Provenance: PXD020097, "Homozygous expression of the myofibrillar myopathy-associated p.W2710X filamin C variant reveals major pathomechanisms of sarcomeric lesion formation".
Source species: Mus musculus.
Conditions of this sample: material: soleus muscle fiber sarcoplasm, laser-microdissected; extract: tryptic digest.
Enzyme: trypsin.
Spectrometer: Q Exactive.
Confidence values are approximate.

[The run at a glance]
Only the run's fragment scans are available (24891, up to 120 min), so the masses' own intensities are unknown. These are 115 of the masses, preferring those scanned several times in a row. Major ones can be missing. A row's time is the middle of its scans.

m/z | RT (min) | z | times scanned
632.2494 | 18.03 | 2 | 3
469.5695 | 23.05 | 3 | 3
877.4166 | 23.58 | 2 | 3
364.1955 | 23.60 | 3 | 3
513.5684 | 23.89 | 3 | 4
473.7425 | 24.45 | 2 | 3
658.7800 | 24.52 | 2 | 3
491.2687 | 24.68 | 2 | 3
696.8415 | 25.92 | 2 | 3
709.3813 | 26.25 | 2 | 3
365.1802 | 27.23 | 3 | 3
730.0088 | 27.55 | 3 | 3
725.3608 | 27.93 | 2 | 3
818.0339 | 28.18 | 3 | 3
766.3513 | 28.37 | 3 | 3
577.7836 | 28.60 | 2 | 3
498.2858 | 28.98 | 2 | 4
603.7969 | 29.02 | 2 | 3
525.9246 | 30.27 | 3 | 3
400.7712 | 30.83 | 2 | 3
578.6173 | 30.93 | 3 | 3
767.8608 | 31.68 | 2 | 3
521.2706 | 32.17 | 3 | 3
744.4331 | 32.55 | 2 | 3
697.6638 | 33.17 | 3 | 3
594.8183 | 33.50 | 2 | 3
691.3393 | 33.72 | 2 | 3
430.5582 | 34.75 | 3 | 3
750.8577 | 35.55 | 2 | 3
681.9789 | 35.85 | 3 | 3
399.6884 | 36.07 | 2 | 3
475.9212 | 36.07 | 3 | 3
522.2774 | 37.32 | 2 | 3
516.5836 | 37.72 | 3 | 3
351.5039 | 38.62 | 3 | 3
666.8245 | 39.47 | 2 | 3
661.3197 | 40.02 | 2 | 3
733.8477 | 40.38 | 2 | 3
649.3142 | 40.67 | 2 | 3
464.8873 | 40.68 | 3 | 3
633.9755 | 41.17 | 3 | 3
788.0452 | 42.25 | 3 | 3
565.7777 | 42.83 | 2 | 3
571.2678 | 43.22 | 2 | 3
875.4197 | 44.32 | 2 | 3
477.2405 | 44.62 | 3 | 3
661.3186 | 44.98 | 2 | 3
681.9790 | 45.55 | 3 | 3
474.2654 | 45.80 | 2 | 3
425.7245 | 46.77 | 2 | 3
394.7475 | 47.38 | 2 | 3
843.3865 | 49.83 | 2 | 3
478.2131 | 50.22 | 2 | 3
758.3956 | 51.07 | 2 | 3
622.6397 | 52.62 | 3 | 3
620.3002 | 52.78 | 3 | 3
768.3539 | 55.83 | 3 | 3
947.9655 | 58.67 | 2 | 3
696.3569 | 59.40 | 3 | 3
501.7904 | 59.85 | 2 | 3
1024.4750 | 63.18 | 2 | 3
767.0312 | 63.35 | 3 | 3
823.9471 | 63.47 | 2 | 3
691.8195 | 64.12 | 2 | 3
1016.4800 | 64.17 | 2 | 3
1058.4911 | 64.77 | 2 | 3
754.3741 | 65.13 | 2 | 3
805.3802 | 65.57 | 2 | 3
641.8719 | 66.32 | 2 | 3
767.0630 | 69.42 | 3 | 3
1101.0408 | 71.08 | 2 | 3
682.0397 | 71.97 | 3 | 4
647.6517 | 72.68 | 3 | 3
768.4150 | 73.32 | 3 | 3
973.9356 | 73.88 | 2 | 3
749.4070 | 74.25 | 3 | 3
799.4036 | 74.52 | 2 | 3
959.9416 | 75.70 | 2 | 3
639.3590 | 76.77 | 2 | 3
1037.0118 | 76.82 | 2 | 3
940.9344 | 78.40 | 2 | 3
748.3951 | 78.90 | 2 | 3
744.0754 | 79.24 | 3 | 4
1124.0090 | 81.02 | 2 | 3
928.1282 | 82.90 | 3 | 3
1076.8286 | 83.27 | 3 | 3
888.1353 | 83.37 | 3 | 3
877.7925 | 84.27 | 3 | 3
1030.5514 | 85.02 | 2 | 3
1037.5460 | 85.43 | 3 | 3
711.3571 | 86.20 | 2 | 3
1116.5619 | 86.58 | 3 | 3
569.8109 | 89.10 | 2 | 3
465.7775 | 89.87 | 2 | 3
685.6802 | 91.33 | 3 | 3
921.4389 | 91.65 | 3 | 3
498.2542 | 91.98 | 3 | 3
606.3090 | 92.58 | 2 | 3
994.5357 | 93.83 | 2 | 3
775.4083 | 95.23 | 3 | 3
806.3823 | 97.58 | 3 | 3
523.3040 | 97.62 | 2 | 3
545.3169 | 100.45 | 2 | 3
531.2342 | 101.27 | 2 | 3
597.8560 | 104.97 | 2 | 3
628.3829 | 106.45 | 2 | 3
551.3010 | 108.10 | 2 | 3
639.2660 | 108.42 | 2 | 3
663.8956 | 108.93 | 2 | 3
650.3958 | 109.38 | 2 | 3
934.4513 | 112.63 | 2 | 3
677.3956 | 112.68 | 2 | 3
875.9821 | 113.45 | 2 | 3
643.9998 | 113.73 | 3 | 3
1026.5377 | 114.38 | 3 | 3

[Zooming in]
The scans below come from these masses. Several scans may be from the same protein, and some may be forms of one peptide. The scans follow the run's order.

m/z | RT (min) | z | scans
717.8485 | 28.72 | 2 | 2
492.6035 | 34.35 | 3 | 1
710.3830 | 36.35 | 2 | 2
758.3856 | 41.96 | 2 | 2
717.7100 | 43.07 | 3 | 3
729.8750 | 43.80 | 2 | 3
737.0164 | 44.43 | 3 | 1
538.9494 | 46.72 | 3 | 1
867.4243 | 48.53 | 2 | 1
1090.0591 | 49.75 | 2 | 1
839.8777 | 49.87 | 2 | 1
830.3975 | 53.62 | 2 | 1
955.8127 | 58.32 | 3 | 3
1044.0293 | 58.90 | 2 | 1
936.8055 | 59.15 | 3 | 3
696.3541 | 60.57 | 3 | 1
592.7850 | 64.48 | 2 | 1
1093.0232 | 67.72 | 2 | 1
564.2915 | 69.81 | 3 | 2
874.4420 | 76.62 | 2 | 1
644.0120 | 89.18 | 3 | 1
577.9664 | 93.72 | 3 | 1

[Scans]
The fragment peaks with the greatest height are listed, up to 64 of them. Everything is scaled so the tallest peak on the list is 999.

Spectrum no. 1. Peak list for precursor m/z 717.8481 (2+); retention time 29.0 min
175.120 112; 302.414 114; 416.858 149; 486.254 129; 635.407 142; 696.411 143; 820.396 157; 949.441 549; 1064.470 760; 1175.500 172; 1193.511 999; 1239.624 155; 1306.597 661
Identified fragments: y1 175.12 | b4 486.25 | y6 820.40 | y7 949.44 | y8 1064.47 | y9-H2O 1175.50 | y9 1193.51 | y10 1306.60
Proposed peptides:
  KLEDEC(cam)SELK(fo)R - 75%
  KLEDEC(cam)S(fo)ELKR - 15%
The site of the modification is ambiguous.

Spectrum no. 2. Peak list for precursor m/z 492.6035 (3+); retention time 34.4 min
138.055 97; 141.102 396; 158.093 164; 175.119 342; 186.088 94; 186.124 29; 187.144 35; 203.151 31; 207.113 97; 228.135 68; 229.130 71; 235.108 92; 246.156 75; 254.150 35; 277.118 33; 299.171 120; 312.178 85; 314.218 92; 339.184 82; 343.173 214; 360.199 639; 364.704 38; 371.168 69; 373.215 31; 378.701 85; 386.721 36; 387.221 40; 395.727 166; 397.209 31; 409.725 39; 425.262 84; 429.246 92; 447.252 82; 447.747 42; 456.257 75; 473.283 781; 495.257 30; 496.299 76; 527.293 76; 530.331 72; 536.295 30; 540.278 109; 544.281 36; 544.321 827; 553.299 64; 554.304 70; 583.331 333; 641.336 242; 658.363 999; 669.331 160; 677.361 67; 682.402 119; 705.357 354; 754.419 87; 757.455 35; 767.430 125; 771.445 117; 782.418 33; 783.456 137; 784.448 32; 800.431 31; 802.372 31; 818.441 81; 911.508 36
Identified fragments: y1-NH3 158.09 | y1 175.12 | int. NA 186.09 | b1 186.12 | int. LN 228.14 | y2-NH3 229.13 | y2 246.16 | int. FE 277.12 | int. LNA 299.17 | b2 314.22 | y3-NH3 343.17 | y3 360.20 | b6^2+ 409.73 | b3 429.25 | y4-NH3 456.26 | y4 473.28 | y5-NH3 527.29 | y5 544.32 | y6-NH3 641.34 | y6 658.36 | a5 677.36 | b5 705.36 | y7-NH3 754.42 | y7 771.45 | b6-H2O 800.43 | b6 818.44
Proposed peptides:
  (cam)-KKDFELNALNAR - 90%

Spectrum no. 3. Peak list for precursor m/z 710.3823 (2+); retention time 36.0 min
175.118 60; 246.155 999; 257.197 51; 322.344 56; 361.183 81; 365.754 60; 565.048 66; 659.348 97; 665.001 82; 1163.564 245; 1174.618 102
Identified fragments: y1 175.12 | y2 246.16 | b2 257.20 | y3 361.18 | y6 659.35 | y10 1163.56 | b10 1174.62
Proposed peptides:
  KKDFELNALN(deam)AR - 90%

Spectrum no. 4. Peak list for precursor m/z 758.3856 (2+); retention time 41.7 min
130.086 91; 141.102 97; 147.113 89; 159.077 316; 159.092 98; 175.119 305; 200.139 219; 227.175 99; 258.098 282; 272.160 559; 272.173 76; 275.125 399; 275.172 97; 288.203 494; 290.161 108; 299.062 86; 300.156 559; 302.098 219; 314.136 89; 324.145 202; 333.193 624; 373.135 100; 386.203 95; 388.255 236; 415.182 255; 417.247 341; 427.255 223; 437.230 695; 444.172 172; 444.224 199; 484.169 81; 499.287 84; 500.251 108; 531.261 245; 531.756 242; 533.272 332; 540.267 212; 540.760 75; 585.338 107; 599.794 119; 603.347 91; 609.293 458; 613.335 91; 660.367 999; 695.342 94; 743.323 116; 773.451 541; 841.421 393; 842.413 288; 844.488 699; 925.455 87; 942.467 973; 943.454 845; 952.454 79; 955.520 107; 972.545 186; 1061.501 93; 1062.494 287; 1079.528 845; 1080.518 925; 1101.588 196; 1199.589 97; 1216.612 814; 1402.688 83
Identified fragments: y1-NH3 130.09 | y1 147.11 | a2 272.16 | y2 275.17 | b2 300.16 | int. DEQ 373.14 | int. LGSQ 386.20 | y3 388.26 | b3 415.18 | int. DEQA 444.17 | y4-NH3 499.29 | y5-H2O 585.34 | y5 603.35 | y6 660.37 | b6 743.32 | y7 773.45 | y8 844.49 | y9-NH3 955.52 | y9 972.55 | y10 1101.59 | y11-NH3 1199.59 | y11 1216.61 | y12 1402.69
Proposed peptides:
  IE(cam)DEQALGSQLQK - 55%
  (cam)-IEDEQALGSQLQK - 35%
The site of the modification is ambiguous.

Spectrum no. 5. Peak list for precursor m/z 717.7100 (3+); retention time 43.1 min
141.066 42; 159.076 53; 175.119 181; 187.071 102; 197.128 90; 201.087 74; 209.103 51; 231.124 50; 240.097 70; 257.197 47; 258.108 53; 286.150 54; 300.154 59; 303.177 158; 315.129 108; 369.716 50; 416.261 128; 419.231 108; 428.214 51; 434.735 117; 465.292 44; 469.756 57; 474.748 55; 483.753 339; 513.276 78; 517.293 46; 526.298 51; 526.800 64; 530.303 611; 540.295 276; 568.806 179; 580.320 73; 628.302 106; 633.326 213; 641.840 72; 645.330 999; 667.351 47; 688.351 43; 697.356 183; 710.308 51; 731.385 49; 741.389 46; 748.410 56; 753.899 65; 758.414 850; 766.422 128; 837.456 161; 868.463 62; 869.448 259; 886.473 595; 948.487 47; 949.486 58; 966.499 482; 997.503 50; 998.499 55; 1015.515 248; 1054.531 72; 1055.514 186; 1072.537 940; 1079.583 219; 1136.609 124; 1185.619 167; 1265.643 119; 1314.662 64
Identified fragments: int. AD-CO 159.08 | y1 175.12 | int. AD 187.07 | int. AE 201.09 | int. HA 209.10 | int. EQ-H2O 240.10 | b2 257.20 | int. EQ 258.11 | y2-NH3 286.15 | int. VAE 300.15 | y2 303.18 | int. GEQ 315.13 | y3 416.26 | b8^2+ 419.23 | int. LGEQ 428.21 | y7-H2O^2+ 434.74 | b4 465.29 | b9-H2O^2+ 474.75 | b9^2+ 483.75 | y4-NH3 513.28 | y4 530.30 | b10^2+ 540.30 | b11^2+ 568.81 | b5 580.32 | y5-NH3 628.30 | b12^2+ 633.33 | y5 645.33 | b6 667.35 | b13-H2O^2+ 688.35 | b13^2+ 697.36 | y6-NH3 741.39 | b7-H2O 748.41 | b14^2+ 753.90 | y6 758.41 | b7 766.42 | b8 837.46 | y7-H2O 868.46 | y7-NH3 869.45 | y7 886.47 | b9-H2O 948.49 | b9 966.50 | y8-H2O 997.50 | y8-H2O isotope 998.50 | y8 1015.52 | y9-H2O 1054.53 | y9-NH3 1055.51 | y9 1072.54 | b10 1079.58 | b11 1136.61 | y10 1185.62 | b12 1265.64 | y11 1314.66
Proposed peptides:
  KKHADSVAELGEQIDNLQR - 99%

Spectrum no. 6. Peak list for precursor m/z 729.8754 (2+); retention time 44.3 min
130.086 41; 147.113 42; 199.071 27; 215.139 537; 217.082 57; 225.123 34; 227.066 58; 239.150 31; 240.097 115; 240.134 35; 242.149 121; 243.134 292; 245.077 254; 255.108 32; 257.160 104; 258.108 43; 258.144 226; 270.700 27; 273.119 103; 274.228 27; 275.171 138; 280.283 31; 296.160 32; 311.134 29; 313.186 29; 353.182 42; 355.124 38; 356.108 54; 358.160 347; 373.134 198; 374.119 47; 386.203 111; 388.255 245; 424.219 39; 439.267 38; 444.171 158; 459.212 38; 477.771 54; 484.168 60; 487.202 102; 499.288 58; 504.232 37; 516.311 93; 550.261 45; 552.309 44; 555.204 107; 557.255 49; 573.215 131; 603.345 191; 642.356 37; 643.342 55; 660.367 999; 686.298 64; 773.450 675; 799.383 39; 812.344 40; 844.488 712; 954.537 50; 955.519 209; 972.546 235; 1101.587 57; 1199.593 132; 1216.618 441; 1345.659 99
Identified fragments: y1-NH3 130.09 | y1 147.11 | a2 215.14 | int. ED-CO 217.08 | b2-H2O 225.12 | int. ED-H2O 227.07 | int. EQ-H2O 240.10 | int. QL 242.15 | b2 243.13 | int. ED 245.08 | int. GSQ-H2O 255.11 | y2-H2O 257.16 | int. EQ 258.11 | y2-NH3 258.14 | int. GSQ 273.12 | y2 275.17 | int. QAL 313.19 | int. DEQ-H2O 355.12 | int. EDE-H2O 356.11 | b3 358.16 | int. DEQ 373.13 | int. EDE 374.12 | int. LGSQ 386.20 | y3 388.26 | int. DEQA 444.17 | a4 459.21 | y9-H2O^2+ 477.77 | b4 487.20 | y4-NH3 499.29 | y4 516.31 | y5 603.35 | y6-H2O 642.36 | y6-NH3 643.34 | y6 660.37 | b6 686.30 | y7 773.45 | b7 799.38 | y8 844.49 | y9-H2O 954.54 | y9-NH3 955.52 | y9 972.55 | y10 1101.59 | y11-NH3 1199.59 | y11 1216.62 | y12 1345.66
Proposed peptides:
  IEDEQALGSQLQK - 99%

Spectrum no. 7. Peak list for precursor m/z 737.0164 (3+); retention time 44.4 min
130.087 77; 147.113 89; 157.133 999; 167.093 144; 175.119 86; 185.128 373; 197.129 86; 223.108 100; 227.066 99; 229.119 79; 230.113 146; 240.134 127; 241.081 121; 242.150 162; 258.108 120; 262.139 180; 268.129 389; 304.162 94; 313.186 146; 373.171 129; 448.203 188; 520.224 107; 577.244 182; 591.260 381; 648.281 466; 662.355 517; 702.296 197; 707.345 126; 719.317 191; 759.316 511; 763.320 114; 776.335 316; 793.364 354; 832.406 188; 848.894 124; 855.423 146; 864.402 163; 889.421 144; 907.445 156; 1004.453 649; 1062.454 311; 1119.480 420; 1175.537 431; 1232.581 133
Identified fragments: y1-NH3 130.09 | y1 147.11 | a2 157.13 | b2 185.13 | int. LD 229.12 | int. QE-CO 230.11 | int. LQ 242.15 | int. QE 258.11 | y2 262.14 | b3 313.19 | y3-H2O 373.17 | y4 520.22 | y5 591.26 | y6-NH3 702.30 | b6 707.35 | y6 719.32 | y7 832.41 | y14^2+ 848.89 | y17-NH3^2+ 1004.45 | y9 1062.45 | y10 1175.54
Proposed peptides:
  ALQEAH(cam)QQALDDLQAEEDK - 35%
  ALQEAHQQALDDLQAEE(cam)DK - 15%
  ALQEAHQQALDD(cam)LQAEEDK - 15%
  ALQEAHQQALDDLQAE(cam)EDK - 5%
The site of the modification is ambiguous.

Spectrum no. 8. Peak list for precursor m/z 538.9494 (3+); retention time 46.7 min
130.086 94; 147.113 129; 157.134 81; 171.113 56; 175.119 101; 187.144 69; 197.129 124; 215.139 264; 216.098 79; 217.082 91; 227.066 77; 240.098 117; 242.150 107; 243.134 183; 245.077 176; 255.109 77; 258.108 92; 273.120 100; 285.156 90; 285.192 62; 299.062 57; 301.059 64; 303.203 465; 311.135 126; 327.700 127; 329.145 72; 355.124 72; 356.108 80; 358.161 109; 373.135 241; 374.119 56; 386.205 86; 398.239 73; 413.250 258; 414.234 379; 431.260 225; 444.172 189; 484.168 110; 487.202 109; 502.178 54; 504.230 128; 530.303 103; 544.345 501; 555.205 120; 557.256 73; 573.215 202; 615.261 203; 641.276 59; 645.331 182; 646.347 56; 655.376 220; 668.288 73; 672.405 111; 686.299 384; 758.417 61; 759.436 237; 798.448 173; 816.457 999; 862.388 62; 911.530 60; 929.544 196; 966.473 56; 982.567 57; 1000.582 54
Relative to scan 6, this peptide measures about 156.09 Da heavier. Shared peaks include that scan's b2, b3, b4, b6 and y1. Moved by the same mass: scan 6's y2 to 431.26 (y3 here), y3 to 544.35 (y4 here), y4 to 672.41 (y5 here), y5 to 759.44 (y6 here), y6 to 816.46 (y7 here).
Identified fragments: y1-NH3 130.09 | y1 147.11 | int. LG 171.11 | a2 215.14 | int. SQ 216.10 | int. ED-CO 217.08 | int. ED-H2O 227.07 | int. EQ-H2O 240.10 | int. QL 242.15 | b2 243.13 | int. ED 245.08 | int. GSQ-H2O 255.11 | int. EQ 258.11 | int. GSQ 273.12 | int. QK(fo) 285.16 | y2-H2O 285.19 | y2 303.20 | int. EQA-H2O 311.14 | int. EQA 329.15 | int. DEQ-H2O 355.12 | int. EDE-H2O 356.11 | b3 358.16 | int. DEQ 373.14 | int. EDE 374.12 | int. LGSQ 386.21 | int. LQK(fo) 398.24 | y3-H2O 413.25 | y3-NH3 414.23 | y3 431.26 | int. DEQA 444.17 | b4 487.20 | int. EDEQ 502.18 | y4 544.35 | b5 615.26 | y5-NH3 655.38 | b6-H2O 668.29 | y5 672.41 | b6 686.30 | y6 759.44 | y7-H2O 798.45 | y7 816.46 | y8-H2O 911.53 | y8 929.54 | y9-H2O 982.57 | y9 1000.58
Proposed peptides:
  IEDEQALGSQLQK(fo)K - 90%

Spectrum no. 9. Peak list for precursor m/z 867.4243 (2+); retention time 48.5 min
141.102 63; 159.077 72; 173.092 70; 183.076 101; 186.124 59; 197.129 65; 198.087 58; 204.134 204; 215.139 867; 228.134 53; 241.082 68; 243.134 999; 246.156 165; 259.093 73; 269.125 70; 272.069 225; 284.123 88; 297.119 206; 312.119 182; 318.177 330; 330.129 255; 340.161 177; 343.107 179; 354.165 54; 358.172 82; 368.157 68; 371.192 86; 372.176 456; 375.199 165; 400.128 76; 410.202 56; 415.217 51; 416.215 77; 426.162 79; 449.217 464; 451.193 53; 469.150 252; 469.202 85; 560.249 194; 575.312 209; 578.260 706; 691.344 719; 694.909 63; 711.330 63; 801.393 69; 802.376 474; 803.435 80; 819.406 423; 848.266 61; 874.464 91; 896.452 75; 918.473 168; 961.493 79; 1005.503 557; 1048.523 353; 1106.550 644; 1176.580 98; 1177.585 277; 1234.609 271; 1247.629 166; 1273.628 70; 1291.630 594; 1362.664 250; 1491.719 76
Identified fragments: no assignments
Proposed peptides: not identified

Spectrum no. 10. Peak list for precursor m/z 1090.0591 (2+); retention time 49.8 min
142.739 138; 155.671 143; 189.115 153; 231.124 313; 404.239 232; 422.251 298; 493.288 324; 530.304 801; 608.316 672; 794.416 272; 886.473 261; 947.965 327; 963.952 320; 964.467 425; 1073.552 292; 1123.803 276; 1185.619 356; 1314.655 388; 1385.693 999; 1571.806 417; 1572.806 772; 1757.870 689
Relative to scan 5, the neutral mass is about 28.00 Da heavier. Recurring here: scan 5's y4, y7, y10 and y11. Moved by the same mass: scan 5's b4 to 493.29, b5 to 608.32, b7 to 794.42.
Identified fragments: b3-H2O 404.24 | b3 422.25 | b4 493.29 | y4 530.30 | b5 608.32 | b7 794.42 | y7 886.47 | y17^2+ 947.97 | y10 1185.62 | y11 1314.66 | y12 1385.69 | y14 1571.81 | y14 isotope 1572.81 | y16 1757.87
Proposed peptides:
  (fo)-KKHADSVAELGEQIDNLQR - 70%
  K(fo)KHADSVAELGEQIDNLQR - 10%
  KK(fo)HADSVAELGEQIDNLQR - 10%
The site of the modification is ambiguous.

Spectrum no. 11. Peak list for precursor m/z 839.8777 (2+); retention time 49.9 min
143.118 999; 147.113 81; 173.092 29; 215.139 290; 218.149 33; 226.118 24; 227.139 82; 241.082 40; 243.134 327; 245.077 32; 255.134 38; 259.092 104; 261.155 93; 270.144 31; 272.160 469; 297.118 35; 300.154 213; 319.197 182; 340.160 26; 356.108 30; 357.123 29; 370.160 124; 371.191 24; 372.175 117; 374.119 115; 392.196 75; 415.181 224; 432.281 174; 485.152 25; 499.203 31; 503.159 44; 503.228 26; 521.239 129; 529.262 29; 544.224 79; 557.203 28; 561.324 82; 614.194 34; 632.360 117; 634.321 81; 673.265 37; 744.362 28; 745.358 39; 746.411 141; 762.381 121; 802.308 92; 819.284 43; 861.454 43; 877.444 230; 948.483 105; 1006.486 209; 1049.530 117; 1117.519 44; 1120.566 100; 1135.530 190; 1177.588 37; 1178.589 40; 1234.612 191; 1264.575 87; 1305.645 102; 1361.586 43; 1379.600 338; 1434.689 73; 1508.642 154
Identified fragments: a1 143.12 | y1 147.11 | int. TA 173.09 | int. LT 215.14 | y2 218.15 | int. EE-H2O 241.08 | int. EL 243.13 | int. ED 245.08 | int. EE 259.09 | a2 272.16 | b2 300.15 | y3 319.20 | int. EDE-H2O 356.11 | int. EDE 374.12 | b3 415.18 | y4 432.28 | int. EDEE 503.16 | b4 544.22 | y5 561.32 | y6 632.36 | b5 673.27 | b6 802.31 | y8 877.44 | y9 1006.49 | y10-H2O 1117.52 | y10 1135.53 | y11 1264.58 | y12-H2O 1361.59 | y12 1379.60 | y13 1508.64
Proposed peptides:
  (cam)-LEDEEEMNAELTAK - 80%

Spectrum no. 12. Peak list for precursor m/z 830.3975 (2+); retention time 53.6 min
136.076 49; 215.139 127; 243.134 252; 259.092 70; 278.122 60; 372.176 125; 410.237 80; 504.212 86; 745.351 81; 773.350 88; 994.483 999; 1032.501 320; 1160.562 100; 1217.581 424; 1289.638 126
Identified fragments: a2 215.14 | b2 243.13 | int. EE 259.09 | b3 372.18 | y4 504.21 | y6 745.35 | y9 1032.50 | y11 1160.56 | y12 1217.58
Proposed peptides:
  LEEAGGATSVQIEMN(-nh3)K - 35%

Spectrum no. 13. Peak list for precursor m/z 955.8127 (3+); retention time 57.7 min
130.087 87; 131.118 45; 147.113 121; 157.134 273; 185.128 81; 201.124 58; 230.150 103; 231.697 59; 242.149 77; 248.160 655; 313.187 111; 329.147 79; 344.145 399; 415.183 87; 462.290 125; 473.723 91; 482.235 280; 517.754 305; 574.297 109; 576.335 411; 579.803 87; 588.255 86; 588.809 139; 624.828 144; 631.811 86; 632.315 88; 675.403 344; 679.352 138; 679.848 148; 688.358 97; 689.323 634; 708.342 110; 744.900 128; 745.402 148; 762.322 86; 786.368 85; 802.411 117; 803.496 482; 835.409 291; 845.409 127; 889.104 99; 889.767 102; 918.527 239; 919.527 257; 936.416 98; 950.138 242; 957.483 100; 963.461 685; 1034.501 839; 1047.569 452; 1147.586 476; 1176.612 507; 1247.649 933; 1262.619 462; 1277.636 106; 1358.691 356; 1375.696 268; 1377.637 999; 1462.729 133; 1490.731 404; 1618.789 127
Identified fragments: y1-NH3 130.09 | y1 147.11 | a2 157.13 | b2 185.13 | y2-H2O 230.15 | int. LQ 242.15 | y2 248.16 | b3 313.19 | int. QEA 329.15 | int. LDD 344.15 | int. ALDD 415.18 | y4 462.29 | b8-NH3^2+ 473.72 | b8^2+ 482.24 | b9^2+ 517.75 | b10^2+ 574.30 | y5 576.34 | y10-H2O^2+ 579.80 | y10^2+ 588.81 | b11^2+ 631.81 | b11^2+ isotope 632.32 | y6 675.40 | y12-H2O^2+ 679.35 | y12-NH3^2+ 679.85 | y12^2+ 688.36 | b12^2+ 689.32 | y13^2+ 744.90 | y13^2+ isotope 745.40 | y14^2+ 802.41 | y7 803.50 | b7 835.41 | b15^2+ 845.41 | y8 918.53 | y8 isotope 919.53 | precursor-NH3^3+ 950.14 | b8 963.46 | b9 1034.50 | y9 1047.57 | b10 1147.59 | y10 1176.61 | y11 1247.65 | b11 1262.62 | y12-NH3 1358.69 | y12 1375.70 | b12 1377.64 | a13 1462.73 | b13 1490.73 | b14 1618.79
Proposed peptides:
  ALQEAH(cam)QQALDDLQAEEDKVNTLTK - 60%
  ALQE(cam)AHQQALDDLQAEEDKVNTLTK - 15%
The site of the modification is ambiguous.

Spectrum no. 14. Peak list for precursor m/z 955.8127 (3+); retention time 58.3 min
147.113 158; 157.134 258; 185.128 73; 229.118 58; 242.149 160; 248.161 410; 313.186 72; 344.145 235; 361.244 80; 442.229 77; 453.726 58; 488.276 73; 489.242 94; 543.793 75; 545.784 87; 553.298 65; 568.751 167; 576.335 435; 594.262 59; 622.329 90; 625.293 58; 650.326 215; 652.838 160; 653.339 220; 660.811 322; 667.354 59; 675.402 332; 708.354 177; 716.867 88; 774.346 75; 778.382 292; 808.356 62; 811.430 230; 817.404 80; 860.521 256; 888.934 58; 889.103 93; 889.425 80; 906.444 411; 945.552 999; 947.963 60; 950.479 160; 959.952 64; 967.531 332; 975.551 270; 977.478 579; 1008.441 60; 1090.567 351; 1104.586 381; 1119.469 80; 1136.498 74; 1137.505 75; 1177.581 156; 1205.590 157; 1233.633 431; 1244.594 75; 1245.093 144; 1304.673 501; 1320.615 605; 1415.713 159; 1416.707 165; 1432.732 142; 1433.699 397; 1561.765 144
Identified fragments: y1 147.11 | a2 157.13 | b2 185.13 | int. LD 229.12 | int. LQ 242.15 | y2 248.16 | b3 313.19 | int. LDD 344.15 | y3 361.24 | b4 442.23 | b8^2+ 453.73 | y8^2+ 488.28 | b9^2+ 489.24 | y9-H2O^2+ 543.79 | b10^2+ 545.78 | y5 576.34 | a6 622.33 | b6 650.33 | y11^2+ 652.84 | y11^2+ isotope 653.34 | b12^2+ 660.81 | y6 675.40 | b13-H2O^2+ 708.35 | y12^2+ 716.87 | b7 778.38 | y7 860.52 | b8-NH3 889.43 | b8 906.44 | y8 975.55 | b9 977.48 | b10 1090.57 | y9 1104.59 | b11 1205.59 | y10 1233.63 | b22-NH3^2+ 1244.59 | b22-NH3^2+ isotope 1245.09 | y11 1304.67 | b12 1320.62 | y12 1432.73 | b13 1433.70 | b14 1561.77
Proposed peptides:
  ALQEAHQQALDDLQAEEDK(cam)VNTLTK - 85%

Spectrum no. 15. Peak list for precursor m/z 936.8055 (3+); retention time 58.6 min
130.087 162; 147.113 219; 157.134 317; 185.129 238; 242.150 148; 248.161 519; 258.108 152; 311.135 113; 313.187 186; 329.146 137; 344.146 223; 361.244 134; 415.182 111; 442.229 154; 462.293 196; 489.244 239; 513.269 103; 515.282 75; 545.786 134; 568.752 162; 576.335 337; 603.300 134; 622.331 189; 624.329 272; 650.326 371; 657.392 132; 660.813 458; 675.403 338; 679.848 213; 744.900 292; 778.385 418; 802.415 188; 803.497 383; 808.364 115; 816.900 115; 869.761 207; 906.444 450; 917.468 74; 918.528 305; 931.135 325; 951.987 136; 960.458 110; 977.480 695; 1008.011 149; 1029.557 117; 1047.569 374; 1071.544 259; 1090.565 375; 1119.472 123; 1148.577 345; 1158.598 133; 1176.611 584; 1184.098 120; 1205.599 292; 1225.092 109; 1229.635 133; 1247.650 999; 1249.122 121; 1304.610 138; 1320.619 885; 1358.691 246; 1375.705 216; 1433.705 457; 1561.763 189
Against scan 14, the neutral mass is about 57.02 Da lighter. Shared peaks include scan 14's b12^2+, b13, b14, y1, y2, y3, y5 and y6. Moved by the same mass: that scan's y7 to 803.50, y8 to 918.53, y9 to 1047.57, y10 to 1176.61, y11 to 1247.65.
Identified fragments: y1-NH3 130.09 | y1 147.11 | a2 157.13 | b2 185.13 | int. LQ 242.15 | y2 248.16 | int. QE 258.11 | int. QEA-H2O 311.14 | b3 313.19 | int. QEA 329.15 | int. LDD 344.15 | y3 361.24 | int. ALDD 415.18 | b4 442.23 | y4 462.29 | b9^2+ 489.24 | b5 513.27 | y9-H2O^2+ 515.28 | b10^2+ 545.79 | y5 576.34 | b11^2+ 603.30 | a6 622.33 | y11^2+ 624.33 | b6 650.33 | y6-H2O 657.39 | b12^2+ 660.81 | y6 675.40 | y12-NH3^2+ 679.85 | y13^2+ 744.90 | b7 778.39 | y14^2+ 802.42 | y7 803.50 | b15^2+ 816.90 | b8 906.44 | y8 918.53 | precursor-NH3^3+ 931.14 | y17^2+ 951.99 | b9-NH3 960.46 | b9 977.48 | y9-H2O 1029.56 | y9 1047.57 | b10 1090.57 | y20^2+ 1148.58 | y10-H2O 1158.60 | y10 1176.61 | y21^2+ 1184.10 | b11 1205.60 | y11-H2O 1229.64 | y11 1247.65 | b12 1320.62 | y12-NH3 1358.69 | y12 1375.71 | b13 1433.71 | b14 1561.76
Proposed peptides:
  ALQEAHQQALDDLQAEEDKVNTLTK - 99%

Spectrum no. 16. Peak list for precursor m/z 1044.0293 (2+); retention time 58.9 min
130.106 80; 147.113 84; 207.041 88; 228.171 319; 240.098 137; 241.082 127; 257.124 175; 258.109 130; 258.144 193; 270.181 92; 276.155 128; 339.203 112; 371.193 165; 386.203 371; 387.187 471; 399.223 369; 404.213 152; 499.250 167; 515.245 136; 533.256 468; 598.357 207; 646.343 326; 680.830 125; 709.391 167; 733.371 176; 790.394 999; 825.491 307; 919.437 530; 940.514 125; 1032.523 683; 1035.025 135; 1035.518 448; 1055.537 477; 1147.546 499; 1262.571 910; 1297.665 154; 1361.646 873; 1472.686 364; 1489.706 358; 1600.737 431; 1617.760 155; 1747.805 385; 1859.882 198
Identified fragments: y1 147.11 | b2 228.17 | int. EQ-H2O 240.10 | int. QQ 257.12 | int. EQ 258.11 | y2-H2O 258.14 | y2 276.16 | int. LEQ 371.19 | y3-H2O 386.20 | y3-NH3 387.19 | y3 404.21 | int. LEQQ 499.25 | y4-H2O 515.25 | y4 533.26 | b5 598.36 | y5 646.34 | b6-NH3 709.39 | y6 733.37 | y7 790.39 | b7 825.49 | y8 919.44 | b8 940.51 | y9 1032.52 | precursor-H2O^2+ 1035.03 | precursor-NH3^2+ 1035.52 | b9 1055.54 | y10 1147.55 | y11 1262.57 | b11 1297.67 | y12 1361.65 | y13-NH3 1472.69 | y13 1489.71 | y14-NH3 1600.74 | y14 1617.76 | y16 1859.88
Proposed peptides:
  VKLEQQVDDLEGSLEQEK - 99%

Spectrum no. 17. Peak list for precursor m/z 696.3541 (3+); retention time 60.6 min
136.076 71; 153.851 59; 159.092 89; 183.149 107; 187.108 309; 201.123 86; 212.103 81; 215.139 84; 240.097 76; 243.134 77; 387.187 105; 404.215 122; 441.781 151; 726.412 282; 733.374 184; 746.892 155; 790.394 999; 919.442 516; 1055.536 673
Same neutral mass as scan 16, at another charge, but 2 min later. The peaks in common include scan 16's b9, y3, y6, y7 and y8.
Identified fragments: int. SL 201.12 | int. LE-CO 215.14 | int. LE 243.13 | y3-NH3 387.19 | y3 404.22 | b6 726.41 | y6 733.37 | y7 790.39 | y8 919.44 | b9 1055.54
Proposed peptides:
  VKLEQQVDDLEGSLEQEK - 90%

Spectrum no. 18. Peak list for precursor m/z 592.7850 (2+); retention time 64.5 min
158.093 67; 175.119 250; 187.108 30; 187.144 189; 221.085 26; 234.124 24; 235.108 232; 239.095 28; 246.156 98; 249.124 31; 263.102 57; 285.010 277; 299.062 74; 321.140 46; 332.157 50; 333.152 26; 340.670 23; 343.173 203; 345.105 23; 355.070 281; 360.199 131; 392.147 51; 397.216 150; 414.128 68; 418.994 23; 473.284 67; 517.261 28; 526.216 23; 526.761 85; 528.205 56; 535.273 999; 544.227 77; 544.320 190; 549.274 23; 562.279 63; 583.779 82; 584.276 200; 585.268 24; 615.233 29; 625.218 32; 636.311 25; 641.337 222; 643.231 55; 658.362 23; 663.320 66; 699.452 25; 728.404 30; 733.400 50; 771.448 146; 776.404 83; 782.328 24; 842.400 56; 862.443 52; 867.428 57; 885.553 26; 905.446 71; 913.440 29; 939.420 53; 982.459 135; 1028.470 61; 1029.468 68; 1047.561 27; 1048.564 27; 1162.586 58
Compared with scan 2, the neutral mass is about 291.23 Da lighter. Recurring here: scan 2's y1, y2, y3, y4, y5, y6 and y7. Shifted by that mass: scan 2's b5 to 414.13 (b3 here).
Identified fragments: y1-NH3 158.09 | y1 175.12 | y2 246.16 | y3-NH3 343.17 | y3 360.20 | b3 414.13 | y4 473.28 | y5 544.32 | precursor-H2O^2+ 583.78 | precursor-NH3^2+ 584.28 | y6-NH3 641.34 | y6 658.36 | y7 771.45 | b8 939.42 | y9 1047.56 | y9 isotope 1048.56
Proposed peptides:
  DFELNALNAR with a sodium ion in place of a proton (+21.982 Da) (unlocalised) - 90%

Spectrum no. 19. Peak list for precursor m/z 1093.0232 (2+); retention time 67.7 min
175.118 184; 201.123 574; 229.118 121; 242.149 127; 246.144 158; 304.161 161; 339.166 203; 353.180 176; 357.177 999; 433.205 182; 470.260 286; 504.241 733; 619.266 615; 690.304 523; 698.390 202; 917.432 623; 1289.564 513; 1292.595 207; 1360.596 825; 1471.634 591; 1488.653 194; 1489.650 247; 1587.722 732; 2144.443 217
Identified fragments: y1 175.12 | a2 201.12 | b2 229.12 | int. LQ 242.15 | y2 304.16 | b3-H2O 339.17 | b3 357.18 | y3 433.21 | b4 470.26 | y4 504.24 | y5 619.27 | y6 690.30 | y8 917.43 | y11 1289.56 | y12 1360.60 | y13-NH3 1471.63 | y13 1488.65 | y13 isotope 1489.65 | y14 1587.72
Proposed peptides:
  DLQLQVQAEQDNLADAEER - 99%

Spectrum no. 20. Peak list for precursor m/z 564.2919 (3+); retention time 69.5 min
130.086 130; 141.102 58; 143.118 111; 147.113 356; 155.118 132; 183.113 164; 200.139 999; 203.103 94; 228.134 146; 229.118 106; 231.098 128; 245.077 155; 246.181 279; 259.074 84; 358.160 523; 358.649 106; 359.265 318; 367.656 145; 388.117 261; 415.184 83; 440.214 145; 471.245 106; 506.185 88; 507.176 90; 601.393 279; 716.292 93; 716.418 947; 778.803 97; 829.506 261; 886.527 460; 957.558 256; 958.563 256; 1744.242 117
Identified fragments: y1-NH3 130.09 | y1 147.11 | a2 200.14 | int. TE-CO 203.10 | b2 228.13 | int. LD 229.12 | int. TE 231.10 | int. DE 245.08 | y2 246.18 | int. LDE 358.16 | y3 359.27 | int. GLDE 415.18 | b4-H2O 440.21 | int. LDEI 471.25 | int. TEEM(ox) 507.18 | y5 601.39 | b6-H2O 716.29 | y6 716.42 | y7 829.51 | y8 886.53 | y9 957.56 | y9 isotope 958.56
Proposed peptides:
  NLTEEM(ox)AGLDEIIVK - 99%

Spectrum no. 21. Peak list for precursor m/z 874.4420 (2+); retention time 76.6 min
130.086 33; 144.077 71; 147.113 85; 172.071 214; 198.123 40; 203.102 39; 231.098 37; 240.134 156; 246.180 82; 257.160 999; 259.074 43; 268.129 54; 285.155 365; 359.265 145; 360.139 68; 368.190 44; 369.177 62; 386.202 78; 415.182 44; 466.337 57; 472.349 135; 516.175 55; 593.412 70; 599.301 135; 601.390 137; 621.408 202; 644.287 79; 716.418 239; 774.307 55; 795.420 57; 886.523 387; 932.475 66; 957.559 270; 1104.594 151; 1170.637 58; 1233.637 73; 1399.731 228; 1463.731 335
Against scan 20, the neutral mass is about 57.02 Da heavier. The peaks in common include that scan's y1, y2, y3, y5, y6, y8 and y9. Shifted by that mass: that scan's b2 to 285.16.
Identified fragments: y1-NH3 130.09 | a1 144.08 | y1 147.11 | b1 172.07 | int. TE-CO 203.10 | int. TE 231.10 | y2 246.18 | a2 257.16 | b2-NH3 268.13 | b2 285.16 | y3 359.27 | int. TEE 360.14 | b3-H2O 368.19 | b3-NH3 369.18 | b3 386.20 | int. GLDE 415.18 | y4 472.35 | y5 601.39 | b5 644.29 | y6 716.42 | y8 886.52 | y9 957.56 | y10 1104.59 | y11 1233.64 | y13-CH4SO 1399.73 | y13 1463.73
Proposed peptides:
  (cam)-NLTEEM(ox)AGLDEIIVK - 85%

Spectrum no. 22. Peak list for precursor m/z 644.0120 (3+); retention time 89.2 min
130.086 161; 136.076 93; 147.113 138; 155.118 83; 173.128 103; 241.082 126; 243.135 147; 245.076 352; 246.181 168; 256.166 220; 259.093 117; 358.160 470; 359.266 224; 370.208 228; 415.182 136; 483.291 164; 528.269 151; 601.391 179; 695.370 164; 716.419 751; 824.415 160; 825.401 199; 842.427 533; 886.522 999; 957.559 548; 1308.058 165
Relative to scan 21, this peptide measures about 182.14 Da heavier. Recurring here: that scan's y1, y2, y3, y5, y6, y8 and y9.
Identified fragments: y1-NH3 130.09 | y1 147.11 | int. EE-H2O 241.08 | int. EI 243.14 | int. DE 245.08 | y2 246.18 | b2 256.17 | int. EE 259.09 | int. LDE 358.16 | y3 359.27 | b3 370.21 | int. GLDE 415.18 | b4 483.29 | y5 601.39 | b6-H2O 695.37 | y6 716.42 | b7-H2O 824.42 | b7-NH3 825.40 | b7 842.43 | y8 886.52 | y9 957.56
Proposed peptides:
  (fo)-VKNLTEEMAGLDEIIVK - 70%
  VK(fo)NLTEEMAGLDEIIVK - 15%
The site of the modification is ambiguous.

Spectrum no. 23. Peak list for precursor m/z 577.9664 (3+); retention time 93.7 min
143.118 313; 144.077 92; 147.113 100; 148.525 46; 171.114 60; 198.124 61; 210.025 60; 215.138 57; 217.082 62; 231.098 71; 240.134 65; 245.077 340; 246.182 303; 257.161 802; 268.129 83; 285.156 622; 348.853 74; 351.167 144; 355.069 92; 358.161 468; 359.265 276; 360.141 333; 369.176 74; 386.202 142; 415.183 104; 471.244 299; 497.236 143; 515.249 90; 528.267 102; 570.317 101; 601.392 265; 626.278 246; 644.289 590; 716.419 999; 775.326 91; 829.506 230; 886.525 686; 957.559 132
Against scan 21, the neutral mass is about 15.99 Da lighter. Shared peaks include that scan's b5, y1, y2, y3, y5, y6, y8 and y9.
Identified fragments: int. GL-CO 143.12 | a1 144.08 | y1 147.11 | int. GL 171.11 | int. LT 215.14 | int. DE-CO 217.08 | int. TE 231.10 | int. DE 245.08 | y2 246.18 | a2 257.16 | b2-NH3 268.13 | b2 285.16 | int. LDE 358.16 | y3 359.27 | int. TEE 360.14 | b3-NH3 369.18 | b3 386.20 | int. GLDE 415.18 | int. LDEI 471.24 | b4-H2O 497.24 | b4 515.25 | y5 601.39 | b5-H2O 626.28 | b5 644.29 | y6 716.42 | b6 775.33 | y7 829.51 | y8 886.53 | y9 957.56
Proposed peptides:
  (cam)-NLTEEMAGLDEIIVK - 75%

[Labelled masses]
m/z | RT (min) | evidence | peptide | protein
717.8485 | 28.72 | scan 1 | KLEDEC(cam)SELK(fo)R (site uncertain) | Myh7
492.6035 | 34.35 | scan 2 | (cam)-KKDFELNALNAR | Myh7
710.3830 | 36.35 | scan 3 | KKDFELNALN(deam)AR | Myh7
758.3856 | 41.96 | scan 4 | IE(cam)DEQALGSQLQK (site uncertain) | Myh7
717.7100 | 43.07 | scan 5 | KKHADSVAELGEQIDNLQR | Myh7 (or a close relative)
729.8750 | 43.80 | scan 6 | IEDEQALGSQLQK | Myh7
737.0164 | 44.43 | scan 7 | ALQEAH(cam)QQALDDLQAEEDK (only a guess) | Myh7 (or a close relative), if the peptide is right
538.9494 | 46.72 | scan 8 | IEDEQALGSQLQK(fo)K | Myh7
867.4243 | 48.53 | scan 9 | unlabelled | -
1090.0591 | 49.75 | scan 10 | (fo)-KKHADSVAELGEQIDNLQR (site uncertain) | Myh7 (or a close relative)
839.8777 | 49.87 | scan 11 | (cam)-LEDEEEMNAELTAK (uncertain) | Myh7 (or a close relative), if the peptide is right
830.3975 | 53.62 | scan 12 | LEEAGGATSVQIEMN(-nh3)K (only a guess) | Myh7 (or a close relative), if the peptide is right
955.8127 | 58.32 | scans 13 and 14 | ALQEAHQQALDDLQAEEDK(cam)VNTLTK | Myh7 (or a close relative)
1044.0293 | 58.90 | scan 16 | VKLEQQVDDLEGSLEQEK | Myh7 (or a close relative)
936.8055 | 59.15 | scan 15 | ALQEAHQQALDDLQAEEDKVNTLTK | Myh7 (or a close relative)
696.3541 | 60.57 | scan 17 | VKLEQQVDDLEGSLEQEK | Myh7 (or a close relative)
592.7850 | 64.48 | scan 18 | DFELNALNAR + a sodium ion in place of a proton (+21.982 Da) (site open) | Myh7
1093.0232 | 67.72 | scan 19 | DLQLQVQAEQDNLADAEER | Myh7
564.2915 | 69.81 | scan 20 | NLTEEM(ox)AGLDEIIVK | Myh7
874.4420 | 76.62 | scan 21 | (cam)-NLTEEM(ox)AGLDEIIVK | Myh7
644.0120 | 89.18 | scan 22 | (fo)-VKNLTEEMAGLDEIIVK (site uncertain) | Myh7
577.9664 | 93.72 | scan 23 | (cam)-NLTEEMAGLDEIIVK (uncertain) | Myh7, if the peptide is right

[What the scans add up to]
- Scans 1, 2, 3, 4, 5, 6, 8, 10, 14, 15, 16, 17, 18, 19, 20, 21 and 22: 11 peptides of Myosin-7 (Myh7, Q91Z83). These scans cover residues 886-904, 942-952, 975-991, 998-1022, 1025-1042, 1082-1107 and 1194-1212 of its 1935 residues. 3 of the peptides could also come from a close relative. Scans 7, 11, 12, 13 and 23 may belong here too.